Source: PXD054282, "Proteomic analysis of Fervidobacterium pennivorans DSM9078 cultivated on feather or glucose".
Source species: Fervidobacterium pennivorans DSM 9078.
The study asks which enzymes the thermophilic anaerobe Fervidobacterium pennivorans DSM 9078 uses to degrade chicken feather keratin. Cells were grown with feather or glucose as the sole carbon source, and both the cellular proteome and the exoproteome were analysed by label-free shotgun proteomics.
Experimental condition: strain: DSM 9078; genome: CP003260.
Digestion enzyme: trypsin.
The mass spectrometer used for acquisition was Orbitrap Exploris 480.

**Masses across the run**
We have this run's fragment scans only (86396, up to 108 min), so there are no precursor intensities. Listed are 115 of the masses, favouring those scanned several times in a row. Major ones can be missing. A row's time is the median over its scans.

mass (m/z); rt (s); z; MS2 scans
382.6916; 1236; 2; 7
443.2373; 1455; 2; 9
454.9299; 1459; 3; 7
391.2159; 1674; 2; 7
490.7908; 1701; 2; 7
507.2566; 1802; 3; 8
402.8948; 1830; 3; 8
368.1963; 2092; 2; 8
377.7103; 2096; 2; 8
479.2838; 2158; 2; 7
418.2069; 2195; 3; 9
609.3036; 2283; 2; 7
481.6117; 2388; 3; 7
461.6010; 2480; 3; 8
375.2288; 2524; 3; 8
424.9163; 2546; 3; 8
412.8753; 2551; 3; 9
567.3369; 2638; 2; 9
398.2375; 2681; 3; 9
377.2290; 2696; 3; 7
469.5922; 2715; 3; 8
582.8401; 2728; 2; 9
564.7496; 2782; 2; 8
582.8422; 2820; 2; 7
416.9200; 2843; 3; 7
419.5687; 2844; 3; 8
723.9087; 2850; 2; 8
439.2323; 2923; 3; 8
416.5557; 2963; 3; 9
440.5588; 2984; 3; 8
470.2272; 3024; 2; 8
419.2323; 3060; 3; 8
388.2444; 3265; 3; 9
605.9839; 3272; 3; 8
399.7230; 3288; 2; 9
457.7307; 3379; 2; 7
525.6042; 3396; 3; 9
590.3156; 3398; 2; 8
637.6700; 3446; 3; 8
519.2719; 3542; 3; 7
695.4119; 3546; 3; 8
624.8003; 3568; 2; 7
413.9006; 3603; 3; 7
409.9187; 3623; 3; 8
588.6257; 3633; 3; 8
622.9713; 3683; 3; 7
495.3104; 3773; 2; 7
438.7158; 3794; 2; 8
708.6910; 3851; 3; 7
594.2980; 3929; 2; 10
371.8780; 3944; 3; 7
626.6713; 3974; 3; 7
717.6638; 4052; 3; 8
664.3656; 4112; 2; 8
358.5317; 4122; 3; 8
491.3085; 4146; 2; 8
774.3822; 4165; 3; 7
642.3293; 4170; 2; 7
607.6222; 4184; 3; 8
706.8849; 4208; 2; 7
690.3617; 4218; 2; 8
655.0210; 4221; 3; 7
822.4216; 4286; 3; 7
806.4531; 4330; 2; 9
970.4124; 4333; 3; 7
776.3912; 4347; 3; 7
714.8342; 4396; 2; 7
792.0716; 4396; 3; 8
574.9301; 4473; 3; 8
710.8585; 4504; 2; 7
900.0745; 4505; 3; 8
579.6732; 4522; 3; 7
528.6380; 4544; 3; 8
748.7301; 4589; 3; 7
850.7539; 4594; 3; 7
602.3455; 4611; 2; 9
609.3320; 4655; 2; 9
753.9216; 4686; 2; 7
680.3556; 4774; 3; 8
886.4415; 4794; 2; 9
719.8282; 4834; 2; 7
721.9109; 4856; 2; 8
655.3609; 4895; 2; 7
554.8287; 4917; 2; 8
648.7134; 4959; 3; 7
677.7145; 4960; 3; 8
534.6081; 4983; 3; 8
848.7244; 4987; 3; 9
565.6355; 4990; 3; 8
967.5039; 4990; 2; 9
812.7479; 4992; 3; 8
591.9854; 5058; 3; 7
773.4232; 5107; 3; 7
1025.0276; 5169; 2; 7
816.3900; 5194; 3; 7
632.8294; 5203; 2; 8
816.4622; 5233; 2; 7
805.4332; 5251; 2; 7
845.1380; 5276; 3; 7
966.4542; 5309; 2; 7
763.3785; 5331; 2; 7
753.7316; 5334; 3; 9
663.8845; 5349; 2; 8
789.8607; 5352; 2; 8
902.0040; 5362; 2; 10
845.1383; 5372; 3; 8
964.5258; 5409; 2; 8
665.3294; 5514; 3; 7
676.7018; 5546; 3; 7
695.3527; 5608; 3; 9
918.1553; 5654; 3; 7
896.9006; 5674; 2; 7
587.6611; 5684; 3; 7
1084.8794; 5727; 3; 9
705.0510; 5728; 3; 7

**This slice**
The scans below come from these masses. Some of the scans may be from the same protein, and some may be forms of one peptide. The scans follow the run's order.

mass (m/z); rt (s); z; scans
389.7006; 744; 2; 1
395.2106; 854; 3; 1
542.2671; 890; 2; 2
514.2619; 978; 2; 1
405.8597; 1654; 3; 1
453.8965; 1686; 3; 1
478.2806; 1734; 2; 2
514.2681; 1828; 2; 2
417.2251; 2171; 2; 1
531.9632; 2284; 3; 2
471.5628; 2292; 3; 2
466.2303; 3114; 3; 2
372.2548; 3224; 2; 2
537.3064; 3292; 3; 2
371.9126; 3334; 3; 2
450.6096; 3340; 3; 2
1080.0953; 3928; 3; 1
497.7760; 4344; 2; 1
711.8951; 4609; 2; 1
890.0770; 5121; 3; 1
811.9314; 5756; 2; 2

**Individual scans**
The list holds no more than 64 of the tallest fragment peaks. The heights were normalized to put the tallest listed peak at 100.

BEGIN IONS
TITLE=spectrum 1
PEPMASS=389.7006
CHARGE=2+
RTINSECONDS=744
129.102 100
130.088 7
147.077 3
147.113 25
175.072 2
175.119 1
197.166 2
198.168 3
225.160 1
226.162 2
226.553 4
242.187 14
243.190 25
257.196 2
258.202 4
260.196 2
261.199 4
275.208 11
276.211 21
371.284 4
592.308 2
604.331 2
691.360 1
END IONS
Candidate: SSEEAKK, high
Explained peaks: 147.113 [y1], 275.208 [y2], 604.331 [y5], 691.360 [y6], 175.072 [b2], 129.102 [y1-H2O], 130.088 [y1-NH3], 257.196 [y2-H2O], 147.077 [a2]

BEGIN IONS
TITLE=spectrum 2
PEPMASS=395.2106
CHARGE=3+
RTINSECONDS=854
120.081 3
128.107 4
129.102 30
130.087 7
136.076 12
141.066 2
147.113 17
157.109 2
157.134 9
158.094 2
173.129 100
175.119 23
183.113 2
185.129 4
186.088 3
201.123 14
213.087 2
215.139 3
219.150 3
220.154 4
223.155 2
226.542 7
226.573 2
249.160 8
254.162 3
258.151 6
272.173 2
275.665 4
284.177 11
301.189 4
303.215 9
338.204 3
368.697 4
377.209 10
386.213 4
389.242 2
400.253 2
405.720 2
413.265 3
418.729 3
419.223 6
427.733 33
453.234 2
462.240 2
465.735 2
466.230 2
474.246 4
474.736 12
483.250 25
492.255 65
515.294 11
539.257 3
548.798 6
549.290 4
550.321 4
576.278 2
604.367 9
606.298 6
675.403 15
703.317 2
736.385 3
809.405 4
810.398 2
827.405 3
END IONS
Candidate: SLETGEHVRR, high
Explained peaks: 175.119 [y1], 284.177 [y4++], 377.209 [y6++], 427.733 [y7++], 492.255 [y8++], 548.798 [y9++], 201.123 [b2], 157.109 [y1-H2O], 158.094 [y1-NH3], 413.265 [y3-NH3], 550.321 [y4-NH3], 275.665 [y4-NH3++], 736.385 [y6-NH3], 368.697 [y6-NH3++], 418.729 [y7-H2O++], 419.223 [y7-NH3++], 483.250 [y8-H2O++], 183.113 [b2-H2O], 173.129 [a2]

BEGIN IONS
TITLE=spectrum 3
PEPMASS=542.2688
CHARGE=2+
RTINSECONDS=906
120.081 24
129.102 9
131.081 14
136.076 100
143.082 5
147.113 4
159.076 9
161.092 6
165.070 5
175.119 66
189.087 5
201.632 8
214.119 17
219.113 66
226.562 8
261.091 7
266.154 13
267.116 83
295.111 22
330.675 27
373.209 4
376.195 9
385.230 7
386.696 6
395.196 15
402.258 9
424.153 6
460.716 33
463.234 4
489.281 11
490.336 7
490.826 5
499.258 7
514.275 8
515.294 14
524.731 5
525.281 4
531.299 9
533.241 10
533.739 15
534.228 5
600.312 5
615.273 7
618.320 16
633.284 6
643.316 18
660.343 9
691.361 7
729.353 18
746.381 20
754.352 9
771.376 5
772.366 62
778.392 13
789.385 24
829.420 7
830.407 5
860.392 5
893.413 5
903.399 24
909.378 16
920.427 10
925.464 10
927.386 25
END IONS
Candidate: SAFSSEEAKK, medium
Explained peaks: 147.113 [y1], 691.361 [y6], 778.392 [y7], 925.464 [y8], 463.234 [y8++], 159.076 [b2], 129.102 [y1-H2O], 131.081 [a2], 120.081 [immonium F]

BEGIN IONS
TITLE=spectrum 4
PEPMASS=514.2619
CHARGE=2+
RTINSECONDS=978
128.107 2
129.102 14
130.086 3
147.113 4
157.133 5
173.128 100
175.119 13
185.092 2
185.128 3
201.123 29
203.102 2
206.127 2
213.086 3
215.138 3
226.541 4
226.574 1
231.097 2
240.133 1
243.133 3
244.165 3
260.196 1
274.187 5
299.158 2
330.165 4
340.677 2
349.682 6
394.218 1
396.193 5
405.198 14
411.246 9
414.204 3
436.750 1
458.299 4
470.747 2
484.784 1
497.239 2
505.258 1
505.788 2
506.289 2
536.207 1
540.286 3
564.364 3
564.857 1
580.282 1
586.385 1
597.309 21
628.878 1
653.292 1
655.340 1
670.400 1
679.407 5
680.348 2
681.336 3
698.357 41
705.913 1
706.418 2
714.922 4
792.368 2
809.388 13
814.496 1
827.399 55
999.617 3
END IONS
Relative to scan 2, the neutral mass is about 156.10 Da lighter. Recurring here: scan 2's b2 and y1. Shifted by that mass, divided by the ion's charge: that scan's y6++ to 299.158 (y5++ here), y7++ to 349.682 (y6++ here), y8++ to 414.204 (y7++ here), y9++ to 470.747 (y8++ here).
Candidate: SLETGEHVR, high
Explained peaks: 175.119 [y1], 274.187 [y2], 411.246 [y3], 540.286 [y4], 597.309 [y5], 299.158 [y5++], 698.357 [y6], 349.682 [y6++], 827.399 [y7], 414.204 [y7++], 470.747 [y8++], 201.123 [b2], 330.165 [b3], 394.218 [y3-NH3], 580.282 [y5-NH3], 680.348 [y6-H2O], 681.336 [y6-NH3], 340.677 [y6-H2O++], 809.388 [y7-H2O], 405.198 [y7-H2O++], 173.128 [a2], 505.258 [precursor-H2O++], 203.102 [ET-CO internal], 213.086 [ET-H2O internal], 215.138 [LE-CO internal], 231.097 [ET internal], 243.133 [LE internal]

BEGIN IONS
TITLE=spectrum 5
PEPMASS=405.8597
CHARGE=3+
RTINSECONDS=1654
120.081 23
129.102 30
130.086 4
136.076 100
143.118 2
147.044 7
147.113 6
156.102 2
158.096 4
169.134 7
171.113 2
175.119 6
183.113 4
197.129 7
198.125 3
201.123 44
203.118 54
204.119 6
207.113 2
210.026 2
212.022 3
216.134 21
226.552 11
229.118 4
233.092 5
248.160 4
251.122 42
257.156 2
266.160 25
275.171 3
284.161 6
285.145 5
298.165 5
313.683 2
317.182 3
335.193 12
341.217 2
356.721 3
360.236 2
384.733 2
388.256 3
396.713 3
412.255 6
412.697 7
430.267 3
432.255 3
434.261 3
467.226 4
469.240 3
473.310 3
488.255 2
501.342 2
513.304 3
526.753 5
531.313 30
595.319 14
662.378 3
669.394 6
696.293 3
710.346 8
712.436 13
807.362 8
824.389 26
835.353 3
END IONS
Candidate: YDINDYREK, high
Explained peaks: 147.113 [y1], 432.255 [y3], 595.319 [y4], 298.165 [y4++], 710.346 [y5], 824.389 [y6], 412.697 [y6++], 469.240 [y7++], 526.753 [y8++], 129.102 [y1-H2O], 130.086 [y1-NH3], 807.362 [y6-NH3], 136.076 [immonium Y]

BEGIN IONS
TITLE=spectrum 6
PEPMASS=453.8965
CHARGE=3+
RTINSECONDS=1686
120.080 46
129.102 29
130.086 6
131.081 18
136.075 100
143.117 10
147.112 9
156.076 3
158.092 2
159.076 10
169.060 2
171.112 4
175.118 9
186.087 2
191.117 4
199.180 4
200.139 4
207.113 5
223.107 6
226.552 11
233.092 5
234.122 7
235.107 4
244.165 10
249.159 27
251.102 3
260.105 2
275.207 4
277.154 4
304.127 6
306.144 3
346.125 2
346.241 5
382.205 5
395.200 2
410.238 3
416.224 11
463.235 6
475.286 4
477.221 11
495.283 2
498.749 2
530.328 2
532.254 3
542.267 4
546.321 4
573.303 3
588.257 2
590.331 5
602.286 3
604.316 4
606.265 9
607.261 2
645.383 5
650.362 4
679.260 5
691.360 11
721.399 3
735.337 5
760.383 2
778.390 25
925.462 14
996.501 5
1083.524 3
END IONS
Against scan 1, this peptide measures about 581.28 Da heavier. Recurring here: scan 1's y1, y2 and y6.
Candidate: LYSAFSSEEAKK, high
Explained peaks: 147.112 [y1], 275.207 [y2], 346.241 [y3], 475.286 [y4], 691.360 [y6], 778.390 [y7], 925.462 [y8], 463.235 [y8++], 996.501 [y9], 498.749 [y9++], 1083.524 [y10], 542.267 [y10++], 277.154 [b2], 129.102 [y1-H2O], 130.086 [y1-NH3], 760.383 [y7-H2O], 249.159 [a2], 131.081 [SA-CO internal], 159.076 [SA internal], 200.139 [AK internal], 207.113 [FS-CO internal], 223.107 [YS-CO internal], 233.092 [YS-H2O internal], 235.107 [FS internal], 251.102 [YS internal], 306.144 [SAF internal], 346.125 [SEE internal], 120.080 [immonium F], 136.075 [immonium Y]

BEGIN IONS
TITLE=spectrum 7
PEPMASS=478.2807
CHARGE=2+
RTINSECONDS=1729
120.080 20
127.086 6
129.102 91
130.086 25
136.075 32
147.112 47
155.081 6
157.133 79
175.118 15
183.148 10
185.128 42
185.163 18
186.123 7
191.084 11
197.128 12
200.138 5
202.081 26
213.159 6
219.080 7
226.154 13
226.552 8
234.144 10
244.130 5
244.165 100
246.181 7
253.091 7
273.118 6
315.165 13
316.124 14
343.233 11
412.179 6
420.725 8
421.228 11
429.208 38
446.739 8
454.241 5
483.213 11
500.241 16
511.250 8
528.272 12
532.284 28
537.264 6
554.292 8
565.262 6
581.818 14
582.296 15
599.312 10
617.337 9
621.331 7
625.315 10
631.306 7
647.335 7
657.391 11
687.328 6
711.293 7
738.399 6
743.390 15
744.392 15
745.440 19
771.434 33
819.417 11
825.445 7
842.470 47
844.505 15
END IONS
Candidate: KEQINPVK, very low
Explained peaks: 147.112 [y1], 246.181 [y2], 343.233 [y3], 129.102 [y1-H2O], 130.086 [y1-NH3]

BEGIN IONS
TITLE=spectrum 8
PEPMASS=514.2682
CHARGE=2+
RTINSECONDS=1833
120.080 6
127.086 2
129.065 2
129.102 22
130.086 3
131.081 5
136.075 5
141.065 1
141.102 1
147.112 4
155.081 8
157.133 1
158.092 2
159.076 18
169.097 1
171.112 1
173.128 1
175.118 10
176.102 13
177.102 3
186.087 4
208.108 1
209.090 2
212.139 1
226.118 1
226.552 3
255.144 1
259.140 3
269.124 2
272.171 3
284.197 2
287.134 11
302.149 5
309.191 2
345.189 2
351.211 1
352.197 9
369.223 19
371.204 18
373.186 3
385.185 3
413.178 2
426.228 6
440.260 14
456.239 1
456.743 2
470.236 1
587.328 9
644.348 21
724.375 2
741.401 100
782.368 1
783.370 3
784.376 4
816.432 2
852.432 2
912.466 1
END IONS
Candidate: TGQPGFAPPR, high
Explained peaks: 175.118 [y1], 272.171 [y2], 369.223 [y3], 440.260 [y4], 587.328 [y5], 644.348 [y6], 741.401 [y7], 371.204 [y7++], 159.076 [b2], 287.134 [b3], 158.092 [y1-NH3], 255.144 [y2-NH3], 351.211 [y3-H2O], 352.197 [y3-NH3], 724.375 [y7-NH3], 852.432 [y8-NH3], 141.065 [b2-H2O], 269.124 [b3-H2O], 131.081 [a2], 259.140 [a3], 127.086 [PG-CO internal], 141.102 [AP-CO internal], 155.081 [PG internal], 169.097 [AP internal], 186.087 [GQ internal], 226.118 [QP internal], 302.149 [PGF internal], 373.186 [PGFA internal], 470.236 [PGFAP internal], 120.080 [immonium F]

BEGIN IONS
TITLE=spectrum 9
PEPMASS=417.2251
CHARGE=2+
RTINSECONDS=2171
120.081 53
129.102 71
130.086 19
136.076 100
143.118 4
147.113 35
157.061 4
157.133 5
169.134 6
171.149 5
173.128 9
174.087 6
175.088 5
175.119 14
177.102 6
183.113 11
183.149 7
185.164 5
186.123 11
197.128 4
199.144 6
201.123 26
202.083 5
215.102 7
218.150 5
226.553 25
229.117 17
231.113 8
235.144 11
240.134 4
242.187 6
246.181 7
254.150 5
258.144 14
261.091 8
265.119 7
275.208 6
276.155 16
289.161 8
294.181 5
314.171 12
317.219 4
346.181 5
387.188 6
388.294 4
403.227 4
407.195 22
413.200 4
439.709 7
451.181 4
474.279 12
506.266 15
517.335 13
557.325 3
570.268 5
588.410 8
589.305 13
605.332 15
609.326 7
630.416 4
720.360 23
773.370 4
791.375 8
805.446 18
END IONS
Candidate: LDVVMEK, low or IDVVMEK, low
Explained peaks for the leading candidate: 147.113 [y1], 276.155 [y2], 407.195 [y3], 506.266 [y4], 605.332 [y5], 720.360 [y6], 229.117 [b2], 129.102 [y1-H2O], 130.086 [y1-NH3], 258.144 [y2-H2O], 201.123 [a2], 314.171 [DVV internal]

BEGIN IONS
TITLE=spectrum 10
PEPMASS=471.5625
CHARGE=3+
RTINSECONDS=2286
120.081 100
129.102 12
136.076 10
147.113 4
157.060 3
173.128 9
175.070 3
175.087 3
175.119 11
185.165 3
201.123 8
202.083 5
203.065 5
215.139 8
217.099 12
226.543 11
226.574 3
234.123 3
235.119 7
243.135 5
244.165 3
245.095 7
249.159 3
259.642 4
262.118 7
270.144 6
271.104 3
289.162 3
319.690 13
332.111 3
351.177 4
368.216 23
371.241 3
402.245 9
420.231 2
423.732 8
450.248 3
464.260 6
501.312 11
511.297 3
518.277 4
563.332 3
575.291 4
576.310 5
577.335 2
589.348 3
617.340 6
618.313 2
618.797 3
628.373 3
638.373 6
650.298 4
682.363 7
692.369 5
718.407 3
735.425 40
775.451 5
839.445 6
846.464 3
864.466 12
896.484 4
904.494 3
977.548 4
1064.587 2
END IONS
Candidate: LSDEEFEIM(ox)KR, high
Explained peaks: 175.119 [y1], 450.248 [y3], 563.332 [y4], 692.369 [y5], 839.445 [y6], 420.231 [y6++], 650.298 [y10++], 201.123 [b2], 628.373 [y5-CH4SO], 775.451 [y6-CH4SO], 904.494 [y7-CH4SO], 173.128 [a2], 332.111 [SDE internal], 120.081 [immonium F]
Probably co-isolated: FNSSIEPHVINR, charge 3, m/z 471.58; its peaks: 262.118 [b2], 289.162 [y2], 402.245 [y3], 501.312 [y4], 638.373 [y5], 735.425 [y6], 864.466 [y7], 977.548 [y8], 1064.587 [y9]

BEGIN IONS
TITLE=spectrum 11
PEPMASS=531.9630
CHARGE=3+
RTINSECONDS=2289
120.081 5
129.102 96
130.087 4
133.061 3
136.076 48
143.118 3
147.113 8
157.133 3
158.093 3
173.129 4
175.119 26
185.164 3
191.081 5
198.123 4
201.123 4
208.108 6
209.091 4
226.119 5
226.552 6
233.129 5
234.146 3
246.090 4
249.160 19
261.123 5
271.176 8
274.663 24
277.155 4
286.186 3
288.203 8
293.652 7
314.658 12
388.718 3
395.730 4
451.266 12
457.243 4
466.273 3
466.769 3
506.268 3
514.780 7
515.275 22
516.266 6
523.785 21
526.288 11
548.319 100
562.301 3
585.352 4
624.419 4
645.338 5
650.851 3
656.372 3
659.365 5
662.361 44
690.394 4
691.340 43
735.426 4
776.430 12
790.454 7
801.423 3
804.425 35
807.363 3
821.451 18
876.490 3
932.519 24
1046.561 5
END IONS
Candidate: YIREELKNPYIR, high
Explained peaks: 175.119 [y1], 288.203 [y2], 451.266 [y3], 548.319 [y4], 274.663 [y4++], 662.361 [y5], 790.454 [y6], 395.730 [y6++], 659.365 [y10++], 277.155 [b2], 562.301 [b4], 691.340 [b5], 804.425 [b6], 932.519 [b7], 1046.561 [b8], 523.785 [b8++], 158.093 [y1-NH3], 271.176 [y2-NH3], 645.338 [y5-NH3], 650.851 [y10-NH3++], 514.780 [b8-H2O++], 515.275 [b8-NH3++], 249.160 [a2], 776.430 [a6], 526.288 [precursor-NH3+++], 233.129 [PY-CO internal], 261.123 [PY internal], 136.076 [immonium Y]

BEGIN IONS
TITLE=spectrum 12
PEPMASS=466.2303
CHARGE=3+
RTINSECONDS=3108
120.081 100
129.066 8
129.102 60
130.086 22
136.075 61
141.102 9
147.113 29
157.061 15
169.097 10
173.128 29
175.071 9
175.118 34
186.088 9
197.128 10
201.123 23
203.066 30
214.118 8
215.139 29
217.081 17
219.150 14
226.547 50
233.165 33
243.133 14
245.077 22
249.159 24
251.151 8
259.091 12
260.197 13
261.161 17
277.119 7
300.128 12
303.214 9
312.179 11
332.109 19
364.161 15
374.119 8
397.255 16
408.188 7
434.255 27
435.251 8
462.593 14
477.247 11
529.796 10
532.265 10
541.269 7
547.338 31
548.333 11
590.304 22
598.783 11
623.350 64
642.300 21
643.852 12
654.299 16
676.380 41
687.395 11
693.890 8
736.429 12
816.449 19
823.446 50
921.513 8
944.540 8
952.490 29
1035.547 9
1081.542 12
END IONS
Compared with scan 10, the neutral mass is about 16.00 Da lighter. Recurring here: scan 10's b2 and y1. Moved by the same mass, divided by the ion's charge: scan 10's y3 to 434.255, y4 to 547.338, y5 to 676.380, y6 to 823.446, y10++ to 642.300.
Candidate: LSDEEFEIMKR, high
Explained peaks: 175.118 [y1], 303.214 [y2], 434.255 [y3], 547.338 [y4], 676.380 [y5], 823.446 [y6], 952.490 [y7], 1081.542 [y8], 541.269 [y8++], 598.783 [y9++], 642.300 [y10++], 201.123 [b2], 532.265 [y8-H2O++], 173.128 [a2], 332.109 [SDE internal], 374.119 [DEE internal], 120.081 [immonium F]
Probably co-isolated: LFVNGQIPEHLK, charge 3, m/z 465.60; its peaks: 147.113 [y1], 260.197 [y2], 261.161 [b2], 397.255 [y3], 623.350 [y5], 736.429 [y6], 921.513 [y8]

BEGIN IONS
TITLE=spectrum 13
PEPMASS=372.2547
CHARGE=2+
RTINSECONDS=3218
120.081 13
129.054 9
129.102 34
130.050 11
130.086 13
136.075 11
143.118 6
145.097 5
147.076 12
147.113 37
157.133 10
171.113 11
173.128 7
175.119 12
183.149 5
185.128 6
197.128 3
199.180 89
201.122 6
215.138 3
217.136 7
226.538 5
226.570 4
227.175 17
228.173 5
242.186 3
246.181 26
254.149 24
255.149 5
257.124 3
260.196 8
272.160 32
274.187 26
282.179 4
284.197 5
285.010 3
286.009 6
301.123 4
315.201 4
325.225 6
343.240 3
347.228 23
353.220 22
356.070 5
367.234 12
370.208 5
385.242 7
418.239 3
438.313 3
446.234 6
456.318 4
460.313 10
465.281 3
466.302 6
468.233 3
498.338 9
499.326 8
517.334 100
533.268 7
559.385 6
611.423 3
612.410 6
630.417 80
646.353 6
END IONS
Candidate: ILGLTVK, high
Explained peaks: 147.113 [y1], 246.181 [y2], 347.228 [y3], 460.313 [y4], 517.334 [y5], 630.417 [y6], 227.175 [b2], 284.197 [b3], 129.102 [y1-H2O], 130.086 [y1-NH3], 499.326 [y5-H2O], 612.410 [y6-H2O], 199.180 [a2], 143.118 [LG-CO internal], 171.113 [LG internal], 173.128 [TV-CO internal], 197.128 [LT-H2O internal], 201.122 [TV internal], 215.138 [LT internal], 254.149 [GLT-H2O internal], 272.160 [GLT internal], 385.242 [LGLT internal]

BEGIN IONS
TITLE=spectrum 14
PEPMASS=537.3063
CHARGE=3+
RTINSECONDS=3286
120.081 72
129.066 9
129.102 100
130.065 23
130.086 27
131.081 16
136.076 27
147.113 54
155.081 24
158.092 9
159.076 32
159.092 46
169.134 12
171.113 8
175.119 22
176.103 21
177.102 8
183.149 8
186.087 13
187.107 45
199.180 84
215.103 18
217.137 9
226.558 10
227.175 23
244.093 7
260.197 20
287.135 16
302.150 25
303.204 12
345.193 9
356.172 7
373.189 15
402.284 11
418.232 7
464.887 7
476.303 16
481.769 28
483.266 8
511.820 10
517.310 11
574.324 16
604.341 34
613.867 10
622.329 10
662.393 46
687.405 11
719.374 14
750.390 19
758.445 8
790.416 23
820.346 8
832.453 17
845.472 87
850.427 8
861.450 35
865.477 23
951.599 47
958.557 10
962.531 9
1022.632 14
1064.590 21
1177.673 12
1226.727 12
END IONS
Against scan 8, this peptide measures about 582.38 Da heavier. The peaks in common include scan 8's b2 and b3. Shifted by that mass, divided by the ion's charge: scan 8's y3 to 951.599 (y8 here), y4 to 1022.632 (y9 here), y6 to 1226.727 (y11 here), y7++ to 662.393 (y12++ here).
Candidate: TGQPGFAPPREIVLK, high
Explained peaks: 147.113 [y1], 260.197 [y2], 951.599 [y8], 476.303 [y8++], 1022.632 [y9], 511.820 [y9++], 1226.727 [y11], 613.867 [y11++], 662.393 [y12++], 159.076 [b2], 287.135 [b3], 129.102 [y1-H2O], 130.086 [y1-NH3], 131.081 [a2], 302.150 [PGF internal], 373.189 [PGFA internal], 120.081 [immonium F]
Probably co-isolated: IISALGVDGVK, charge 2, m/z 536.32; its peaks: 227.175 [b2], 303.204 [y3], 418.232 [y4], 574.324 [y6], 687.405 [y7], 758.445 [y8], 845.472 [y9], 958.557 [y10]

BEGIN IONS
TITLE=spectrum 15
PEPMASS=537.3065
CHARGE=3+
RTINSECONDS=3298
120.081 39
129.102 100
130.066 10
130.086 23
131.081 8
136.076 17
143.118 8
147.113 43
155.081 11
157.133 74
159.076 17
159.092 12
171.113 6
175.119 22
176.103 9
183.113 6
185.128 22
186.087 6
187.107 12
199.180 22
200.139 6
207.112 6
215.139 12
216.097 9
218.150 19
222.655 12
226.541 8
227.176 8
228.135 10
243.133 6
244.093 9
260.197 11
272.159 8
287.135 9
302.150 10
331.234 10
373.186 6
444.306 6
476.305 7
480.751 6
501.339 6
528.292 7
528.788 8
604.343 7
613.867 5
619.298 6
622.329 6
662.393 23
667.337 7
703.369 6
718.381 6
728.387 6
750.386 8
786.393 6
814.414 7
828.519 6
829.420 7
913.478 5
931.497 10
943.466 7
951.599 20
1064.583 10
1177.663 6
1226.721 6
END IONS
Same precursor as scan 14 and at about the same time. Recurring here: that scan's b3, y1, y2, y8, y8++, y11, y11++ and y12++.
Candidate: TGQPGFAPPREIVLK, fairly high
Explained peaks: 147.113 [y1], 260.197 [y2], 951.599 [y8], 476.305 [y8++], 1226.721 [y11], 613.867 [y11++], 662.393 [y12++], 159.076 [b2], 287.135 [b3], 129.102 [y1-H2O], 130.086 [y1-NH3], 131.081 [a2], 302.150 [PGF internal], 373.186 [PGFA internal], 120.081 [immonium F]

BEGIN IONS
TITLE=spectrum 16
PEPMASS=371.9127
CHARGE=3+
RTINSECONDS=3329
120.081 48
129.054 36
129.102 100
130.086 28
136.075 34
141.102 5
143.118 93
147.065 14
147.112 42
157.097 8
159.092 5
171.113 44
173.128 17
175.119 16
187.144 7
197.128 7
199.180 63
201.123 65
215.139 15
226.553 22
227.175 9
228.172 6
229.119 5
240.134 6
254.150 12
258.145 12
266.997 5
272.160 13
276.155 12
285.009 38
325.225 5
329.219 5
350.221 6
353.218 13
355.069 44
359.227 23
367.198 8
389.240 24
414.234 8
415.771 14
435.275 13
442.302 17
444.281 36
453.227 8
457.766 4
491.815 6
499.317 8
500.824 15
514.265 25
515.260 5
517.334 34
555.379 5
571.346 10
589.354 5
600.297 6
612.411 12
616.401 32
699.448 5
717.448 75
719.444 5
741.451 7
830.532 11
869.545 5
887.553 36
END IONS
Against scan 13, the neutral mass is about 370.22 Da heavier. The peaks in common include that scan's b2 and y1. Moved by the same mass: that scan's y2 to 616.401 (y5 here), y3 to 717.448 (y6 here), y4 to 830.532 (y7 here), y5 to 887.553 (y8 here).
Candidate: ILGLTVKIEK, high
Explained peaks: 147.112 [y1], 276.155 [y2], 389.240 [y3], 517.334 [y4], 616.401 [y5], 717.448 [y6], 359.227 [y6++], 830.532 [y7], 415.771 [y7++], 887.553 [y8], 444.281 [y8++], 500.824 [y9++], 227.175 [b2], 129.102 [y1-H2O], 130.086 [y1-NH3], 258.145 [y2-H2O], 350.221 [y6-H2O++], 869.545 [y8-H2O], 435.275 [y8-H2O++], 491.815 [y9-H2O++], 199.180 [a2], 254.150 [GLT-H2O internal], 272.160 [GLT internal], 329.219 [TVK internal], 442.302 [LTVK internal]

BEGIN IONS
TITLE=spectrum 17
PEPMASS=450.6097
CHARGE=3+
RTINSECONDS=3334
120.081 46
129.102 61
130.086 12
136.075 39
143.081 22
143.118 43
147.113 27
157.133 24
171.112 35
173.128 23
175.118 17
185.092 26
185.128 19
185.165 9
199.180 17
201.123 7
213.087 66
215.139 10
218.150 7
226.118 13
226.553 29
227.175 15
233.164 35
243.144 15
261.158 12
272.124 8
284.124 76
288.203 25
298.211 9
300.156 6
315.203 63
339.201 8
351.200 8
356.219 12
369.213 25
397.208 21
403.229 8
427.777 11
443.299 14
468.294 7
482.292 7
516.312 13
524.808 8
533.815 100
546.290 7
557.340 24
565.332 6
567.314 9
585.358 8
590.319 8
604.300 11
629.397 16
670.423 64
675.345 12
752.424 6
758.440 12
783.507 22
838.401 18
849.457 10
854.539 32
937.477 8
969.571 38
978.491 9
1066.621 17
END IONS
Candidate: IGIPDAILNKPAK, high
Explained peaks: 147.113 [y1], 218.150 [y2], 315.203 [y3], 443.299 [y4], 557.340 [y5], 670.423 [y6], 783.507 [y7], 854.539 [y8], 427.777 [y8++], 969.571 [y9], 1066.621 [y10], 533.815 [y10++], 171.112 [b2], 567.314 [b6], 129.102 [y1-H2O], 130.086 [y1-NH3], 201.123 [y2-NH3], 524.808 [y10-H2O++], 143.118 [a2], 284.124 [PDA internal], 298.211 [AIL internal], 300.156 [DAI internal], 397.208 [IPDA internal]
Probably co-isolated: AAELIDLR, charge 2, m/z 450.76; its peaks: 143.081 [b2], 175.118 [y1], 272.124 [b3], 288.203 [y2], 403.229 [y3], 516.312 [y4], 629.397 [y5], 758.440 [y6]

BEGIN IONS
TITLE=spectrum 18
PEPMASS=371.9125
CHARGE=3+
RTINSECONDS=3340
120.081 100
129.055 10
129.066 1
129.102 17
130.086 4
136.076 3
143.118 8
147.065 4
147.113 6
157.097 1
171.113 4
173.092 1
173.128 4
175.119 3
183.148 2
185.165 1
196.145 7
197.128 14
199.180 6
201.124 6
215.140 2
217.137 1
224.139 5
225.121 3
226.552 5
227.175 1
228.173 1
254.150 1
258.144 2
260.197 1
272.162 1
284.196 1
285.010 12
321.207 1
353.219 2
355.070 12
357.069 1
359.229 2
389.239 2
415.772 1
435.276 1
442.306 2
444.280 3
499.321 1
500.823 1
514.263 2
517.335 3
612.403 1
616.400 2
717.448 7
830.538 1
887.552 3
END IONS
Same precursor as scan 16 and at about the same time. Shared peaks include that scan's y5, y6, y6++, y7, y7++, y8, y8++ and y9++.
Candidate: ILGLTVKIEK, high
Explained peaks: 147.113 [y1], 389.239 [y3], 517.335 [y4], 616.400 [y5], 717.448 [y6], 359.229 [y6++], 830.538 [y7], 415.772 [y7++], 887.552 [y8], 444.280 [y8++], 500.823 [y9++], 227.175 [b2], 284.196 [b3], 129.102 [y1-H2O], 130.086 [y1-NH3], 258.144 [y2-H2O], 499.321 [y4-H2O], 435.276 [y8-H2O++], 199.180 [a2]

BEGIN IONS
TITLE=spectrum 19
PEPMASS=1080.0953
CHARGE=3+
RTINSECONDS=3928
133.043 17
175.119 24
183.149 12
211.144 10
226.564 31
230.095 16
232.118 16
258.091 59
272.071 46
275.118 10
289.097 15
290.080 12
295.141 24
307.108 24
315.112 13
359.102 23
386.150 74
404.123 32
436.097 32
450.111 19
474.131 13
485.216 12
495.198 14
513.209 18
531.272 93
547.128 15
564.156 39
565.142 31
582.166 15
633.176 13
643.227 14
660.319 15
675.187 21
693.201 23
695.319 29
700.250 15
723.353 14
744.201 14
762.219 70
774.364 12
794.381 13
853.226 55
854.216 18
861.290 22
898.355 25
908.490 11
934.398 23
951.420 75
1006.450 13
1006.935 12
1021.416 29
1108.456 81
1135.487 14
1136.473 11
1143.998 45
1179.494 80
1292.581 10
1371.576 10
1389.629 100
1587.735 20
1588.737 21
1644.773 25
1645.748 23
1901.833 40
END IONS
Candidate: not identified

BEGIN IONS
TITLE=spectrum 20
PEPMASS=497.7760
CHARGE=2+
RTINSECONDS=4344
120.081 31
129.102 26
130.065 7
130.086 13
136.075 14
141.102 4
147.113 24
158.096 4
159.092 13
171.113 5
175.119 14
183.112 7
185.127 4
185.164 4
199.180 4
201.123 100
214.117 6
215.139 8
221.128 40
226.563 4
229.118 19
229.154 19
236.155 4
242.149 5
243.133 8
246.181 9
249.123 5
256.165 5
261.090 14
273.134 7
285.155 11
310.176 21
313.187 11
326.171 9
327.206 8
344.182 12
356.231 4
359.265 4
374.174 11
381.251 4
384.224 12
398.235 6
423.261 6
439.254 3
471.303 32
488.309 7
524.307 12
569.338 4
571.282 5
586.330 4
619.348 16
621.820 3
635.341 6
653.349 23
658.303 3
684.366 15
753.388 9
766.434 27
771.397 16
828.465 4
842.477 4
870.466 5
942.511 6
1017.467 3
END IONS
Candidate: DLIETLYK, high
Explained peaks: 147.113 [y1], 310.176 [y2], 423.261 [y3], 524.307 [y4], 653.349 [y5], 766.434 [y6], 229.118 [b2], 129.102 [y1-H2O], 130.086 [y1-NH3], 635.341 [y5-H2O], 201.123 [a2], 326.171 [IET-H2O internal], 344.182 [IET internal], 136.075 [immonium Y]
Probably co-isolated: LGRIEDSVMELVK, charge 3, m/z 496.94; its peaks: 171.113 [b2], 246.181 [y2], 359.265 [y3], 488.309 [y4], 569.338 [b5], 619.348 [y5], 684.366 [b6], 771.397 [b7], 870.466 [b8]

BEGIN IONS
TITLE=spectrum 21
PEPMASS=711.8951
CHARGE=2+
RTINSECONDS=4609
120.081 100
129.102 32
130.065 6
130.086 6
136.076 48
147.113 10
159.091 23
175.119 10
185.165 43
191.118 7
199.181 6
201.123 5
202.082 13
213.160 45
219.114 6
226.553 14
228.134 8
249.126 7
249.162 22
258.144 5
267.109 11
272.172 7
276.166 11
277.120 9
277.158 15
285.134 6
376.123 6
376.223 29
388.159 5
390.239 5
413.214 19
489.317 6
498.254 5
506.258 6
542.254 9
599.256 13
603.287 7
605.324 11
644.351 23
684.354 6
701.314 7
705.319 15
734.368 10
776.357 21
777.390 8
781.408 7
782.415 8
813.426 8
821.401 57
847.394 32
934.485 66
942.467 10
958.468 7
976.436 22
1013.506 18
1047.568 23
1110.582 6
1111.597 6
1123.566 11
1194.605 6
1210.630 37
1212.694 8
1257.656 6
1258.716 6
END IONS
Candidate: VIYIISEVTETR, high
Explained peaks: 175.119 [y1], 276.166 [y2], 506.258 [y4], 605.324 [y5], 734.368 [y6], 821.401 [y7], 934.485 [y8], 1047.568 [y9], 1210.630 [y10], 213.160 [b2], 376.223 [b3], 185.165 [a2], 390.239 [IYI internal], 136.076 [immonium Y]
Probably co-isolated: SNWKSPLEAFEAAYEHEK, charge 3, m/z 712.67; its peaks: 147.113 [y1], 202.082 [b2], 388.159 [b3], 413.214 [y3], 542.254 [y4], 603.287 [b5], 705.319 [y5], 776.357 [y6], 813.426 [b7], 847.394 [y7], 942.467 [b8], 976.436 [y8], 1013.506 [b9]

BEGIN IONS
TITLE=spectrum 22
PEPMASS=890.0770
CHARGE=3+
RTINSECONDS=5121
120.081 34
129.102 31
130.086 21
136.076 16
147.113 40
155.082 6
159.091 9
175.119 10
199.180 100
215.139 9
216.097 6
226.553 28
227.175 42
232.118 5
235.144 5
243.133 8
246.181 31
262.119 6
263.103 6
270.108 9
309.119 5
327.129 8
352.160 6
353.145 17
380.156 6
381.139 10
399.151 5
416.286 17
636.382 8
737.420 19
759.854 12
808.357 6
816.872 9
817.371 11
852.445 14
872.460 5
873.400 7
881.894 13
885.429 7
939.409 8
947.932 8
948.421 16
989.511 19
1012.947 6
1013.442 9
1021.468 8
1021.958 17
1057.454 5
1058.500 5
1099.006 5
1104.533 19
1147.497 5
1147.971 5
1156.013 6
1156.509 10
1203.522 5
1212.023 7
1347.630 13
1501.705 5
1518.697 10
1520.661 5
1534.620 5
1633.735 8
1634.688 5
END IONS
Candidate: unknown

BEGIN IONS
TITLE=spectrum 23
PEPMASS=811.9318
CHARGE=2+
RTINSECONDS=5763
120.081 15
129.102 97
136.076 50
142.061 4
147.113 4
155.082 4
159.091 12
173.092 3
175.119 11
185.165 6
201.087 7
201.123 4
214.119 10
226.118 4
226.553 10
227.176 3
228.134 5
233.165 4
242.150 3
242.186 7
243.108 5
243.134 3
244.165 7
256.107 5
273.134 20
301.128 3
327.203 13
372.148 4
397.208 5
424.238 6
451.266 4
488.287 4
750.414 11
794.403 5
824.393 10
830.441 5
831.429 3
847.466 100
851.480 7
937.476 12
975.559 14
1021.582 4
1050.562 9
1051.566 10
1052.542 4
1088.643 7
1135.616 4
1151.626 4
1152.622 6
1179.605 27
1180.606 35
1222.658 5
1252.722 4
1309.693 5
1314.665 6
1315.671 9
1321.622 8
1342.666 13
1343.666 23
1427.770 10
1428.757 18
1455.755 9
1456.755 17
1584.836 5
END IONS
Candidate: AELSSNGLFTMIIAR, fairly high
Explained peaks: 175.119 [y1], 851.480 [y7], 1021.582 [y9], 1222.658 [y11], 1309.693 [y12], 201.087 [b2], 173.092 [a2], 120.081 [immonium F]
Probably co-isolated: FLERYDLLEYLKPGIELYR, charge 3, m/z 810.77; its peaks: 451.266 [y3], 750.414 [y6], 824.393 [b6], 847.466 [y7], 937.476 [b7], 975.559 [y8], 1050.562 [b8], 1088.643 [y9], 1179.605 [b9], 1342.666 [b10], 1455.755 [b11]

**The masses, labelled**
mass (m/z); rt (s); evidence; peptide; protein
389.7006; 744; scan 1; SSEEAKK; Response regulator containing a CheY-like receiver domain and an HD-GYP domain (H9UEN9)
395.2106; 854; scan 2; SLETGEHVRR; Response regulator containing a CheY-like receiver domain and an HD-GYP domain (H9UEN9)
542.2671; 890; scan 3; SAFSSEEAKK (uncertain); Response regulator containing a CheY-like receiver domain and an HD-GYP domain (H9UEN9), if the peptide is right
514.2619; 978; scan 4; SLETGEHVR; Response regulator containing a CheY-like receiver domain and an HD-GYP domain (H9UEN9)
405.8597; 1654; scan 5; YDINDYREK; Response regulator containing a CheY-like receiver domain and an HD-GYP domain (H9UEN9)
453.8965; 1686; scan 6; LYSAFSSEEAKK; Response regulator containing a CheY-like receiver domain and an HD-GYP domain (H9UEN9)
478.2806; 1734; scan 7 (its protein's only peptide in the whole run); KEQINPVK (only a guess); Glycosyltransferase family 4 protein (A0A7C4VVC3), if the peptide is right (rests on one peptide)
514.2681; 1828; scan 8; TGQPGFAPPR; Response regulator containing a CheY-like receiver domain and an HD-GYP domain (H9UEN9)
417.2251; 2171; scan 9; LDVVMEK (I or L uncertain); Response regulator containing a CheY-like receiver domain and an HD-GYP domain (H9UEN9)
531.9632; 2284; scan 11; YIREELKNPYIR; Response regulator containing a CheY-like receiver domain and an HD-GYP domain (H9UEN9)
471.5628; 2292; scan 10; LSDEEFEIM(ox)KR; Response regulator containing a CheY-like receiver domain and an HD-GYP domain (H9UEN9)
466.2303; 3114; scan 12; LSDEEFEIMKR; Response regulator containing a CheY-like receiver domain and an HD-GYP domain (H9UEN9)
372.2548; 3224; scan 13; ILGLTVK; Response regulator containing a CheY-like receiver domain and an HD-GYP domain (H9UEN9)
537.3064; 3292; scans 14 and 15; TGQPGFAPPREIVLK; Response regulator containing a CheY-like receiver domain and an HD-GYP domain (H9UEN9)
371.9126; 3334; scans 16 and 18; ILGLTVKIEK; Response regulator containing a CheY-like receiver domain and an HD-GYP domain (H9UEN9)
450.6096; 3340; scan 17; IGIPDAILNKPAK; Response regulator containing a CheY-like receiver domain and an HD-GYP domain (H9UEN9)
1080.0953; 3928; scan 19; not assigned; -
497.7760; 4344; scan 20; DLIETLYK; Response regulator containing a CheY-like receiver domain and an HD-GYP domain (H9UEN9)
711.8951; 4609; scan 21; VIYIISEVTETR; Response regulator containing a CheY-like receiver domain and an HD-GYP domain (H9UEN9)
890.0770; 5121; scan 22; not assigned; -
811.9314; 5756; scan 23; AELSSNGLFTMIIAR; Response regulator containing a CheY-like receiver domain and an HD-GYP domain (H9UEN9)

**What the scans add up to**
- Scans 1, 2, 4, 5, 6, 8, 9, 10, 11, 12, 13, 14, 15, 16, 17, 18, 20, 21 and 23: 16 peptides of Response regulator containing a CheY-like receiver domain and an HD-GYP domain (Ferpe_1933, H9UEN9). These scans cover residues 49-60, 73-79, 89-100, 105-143, 192-201, 276-305 and 339-362 of its 477 residues. Scan 3 may belong here too.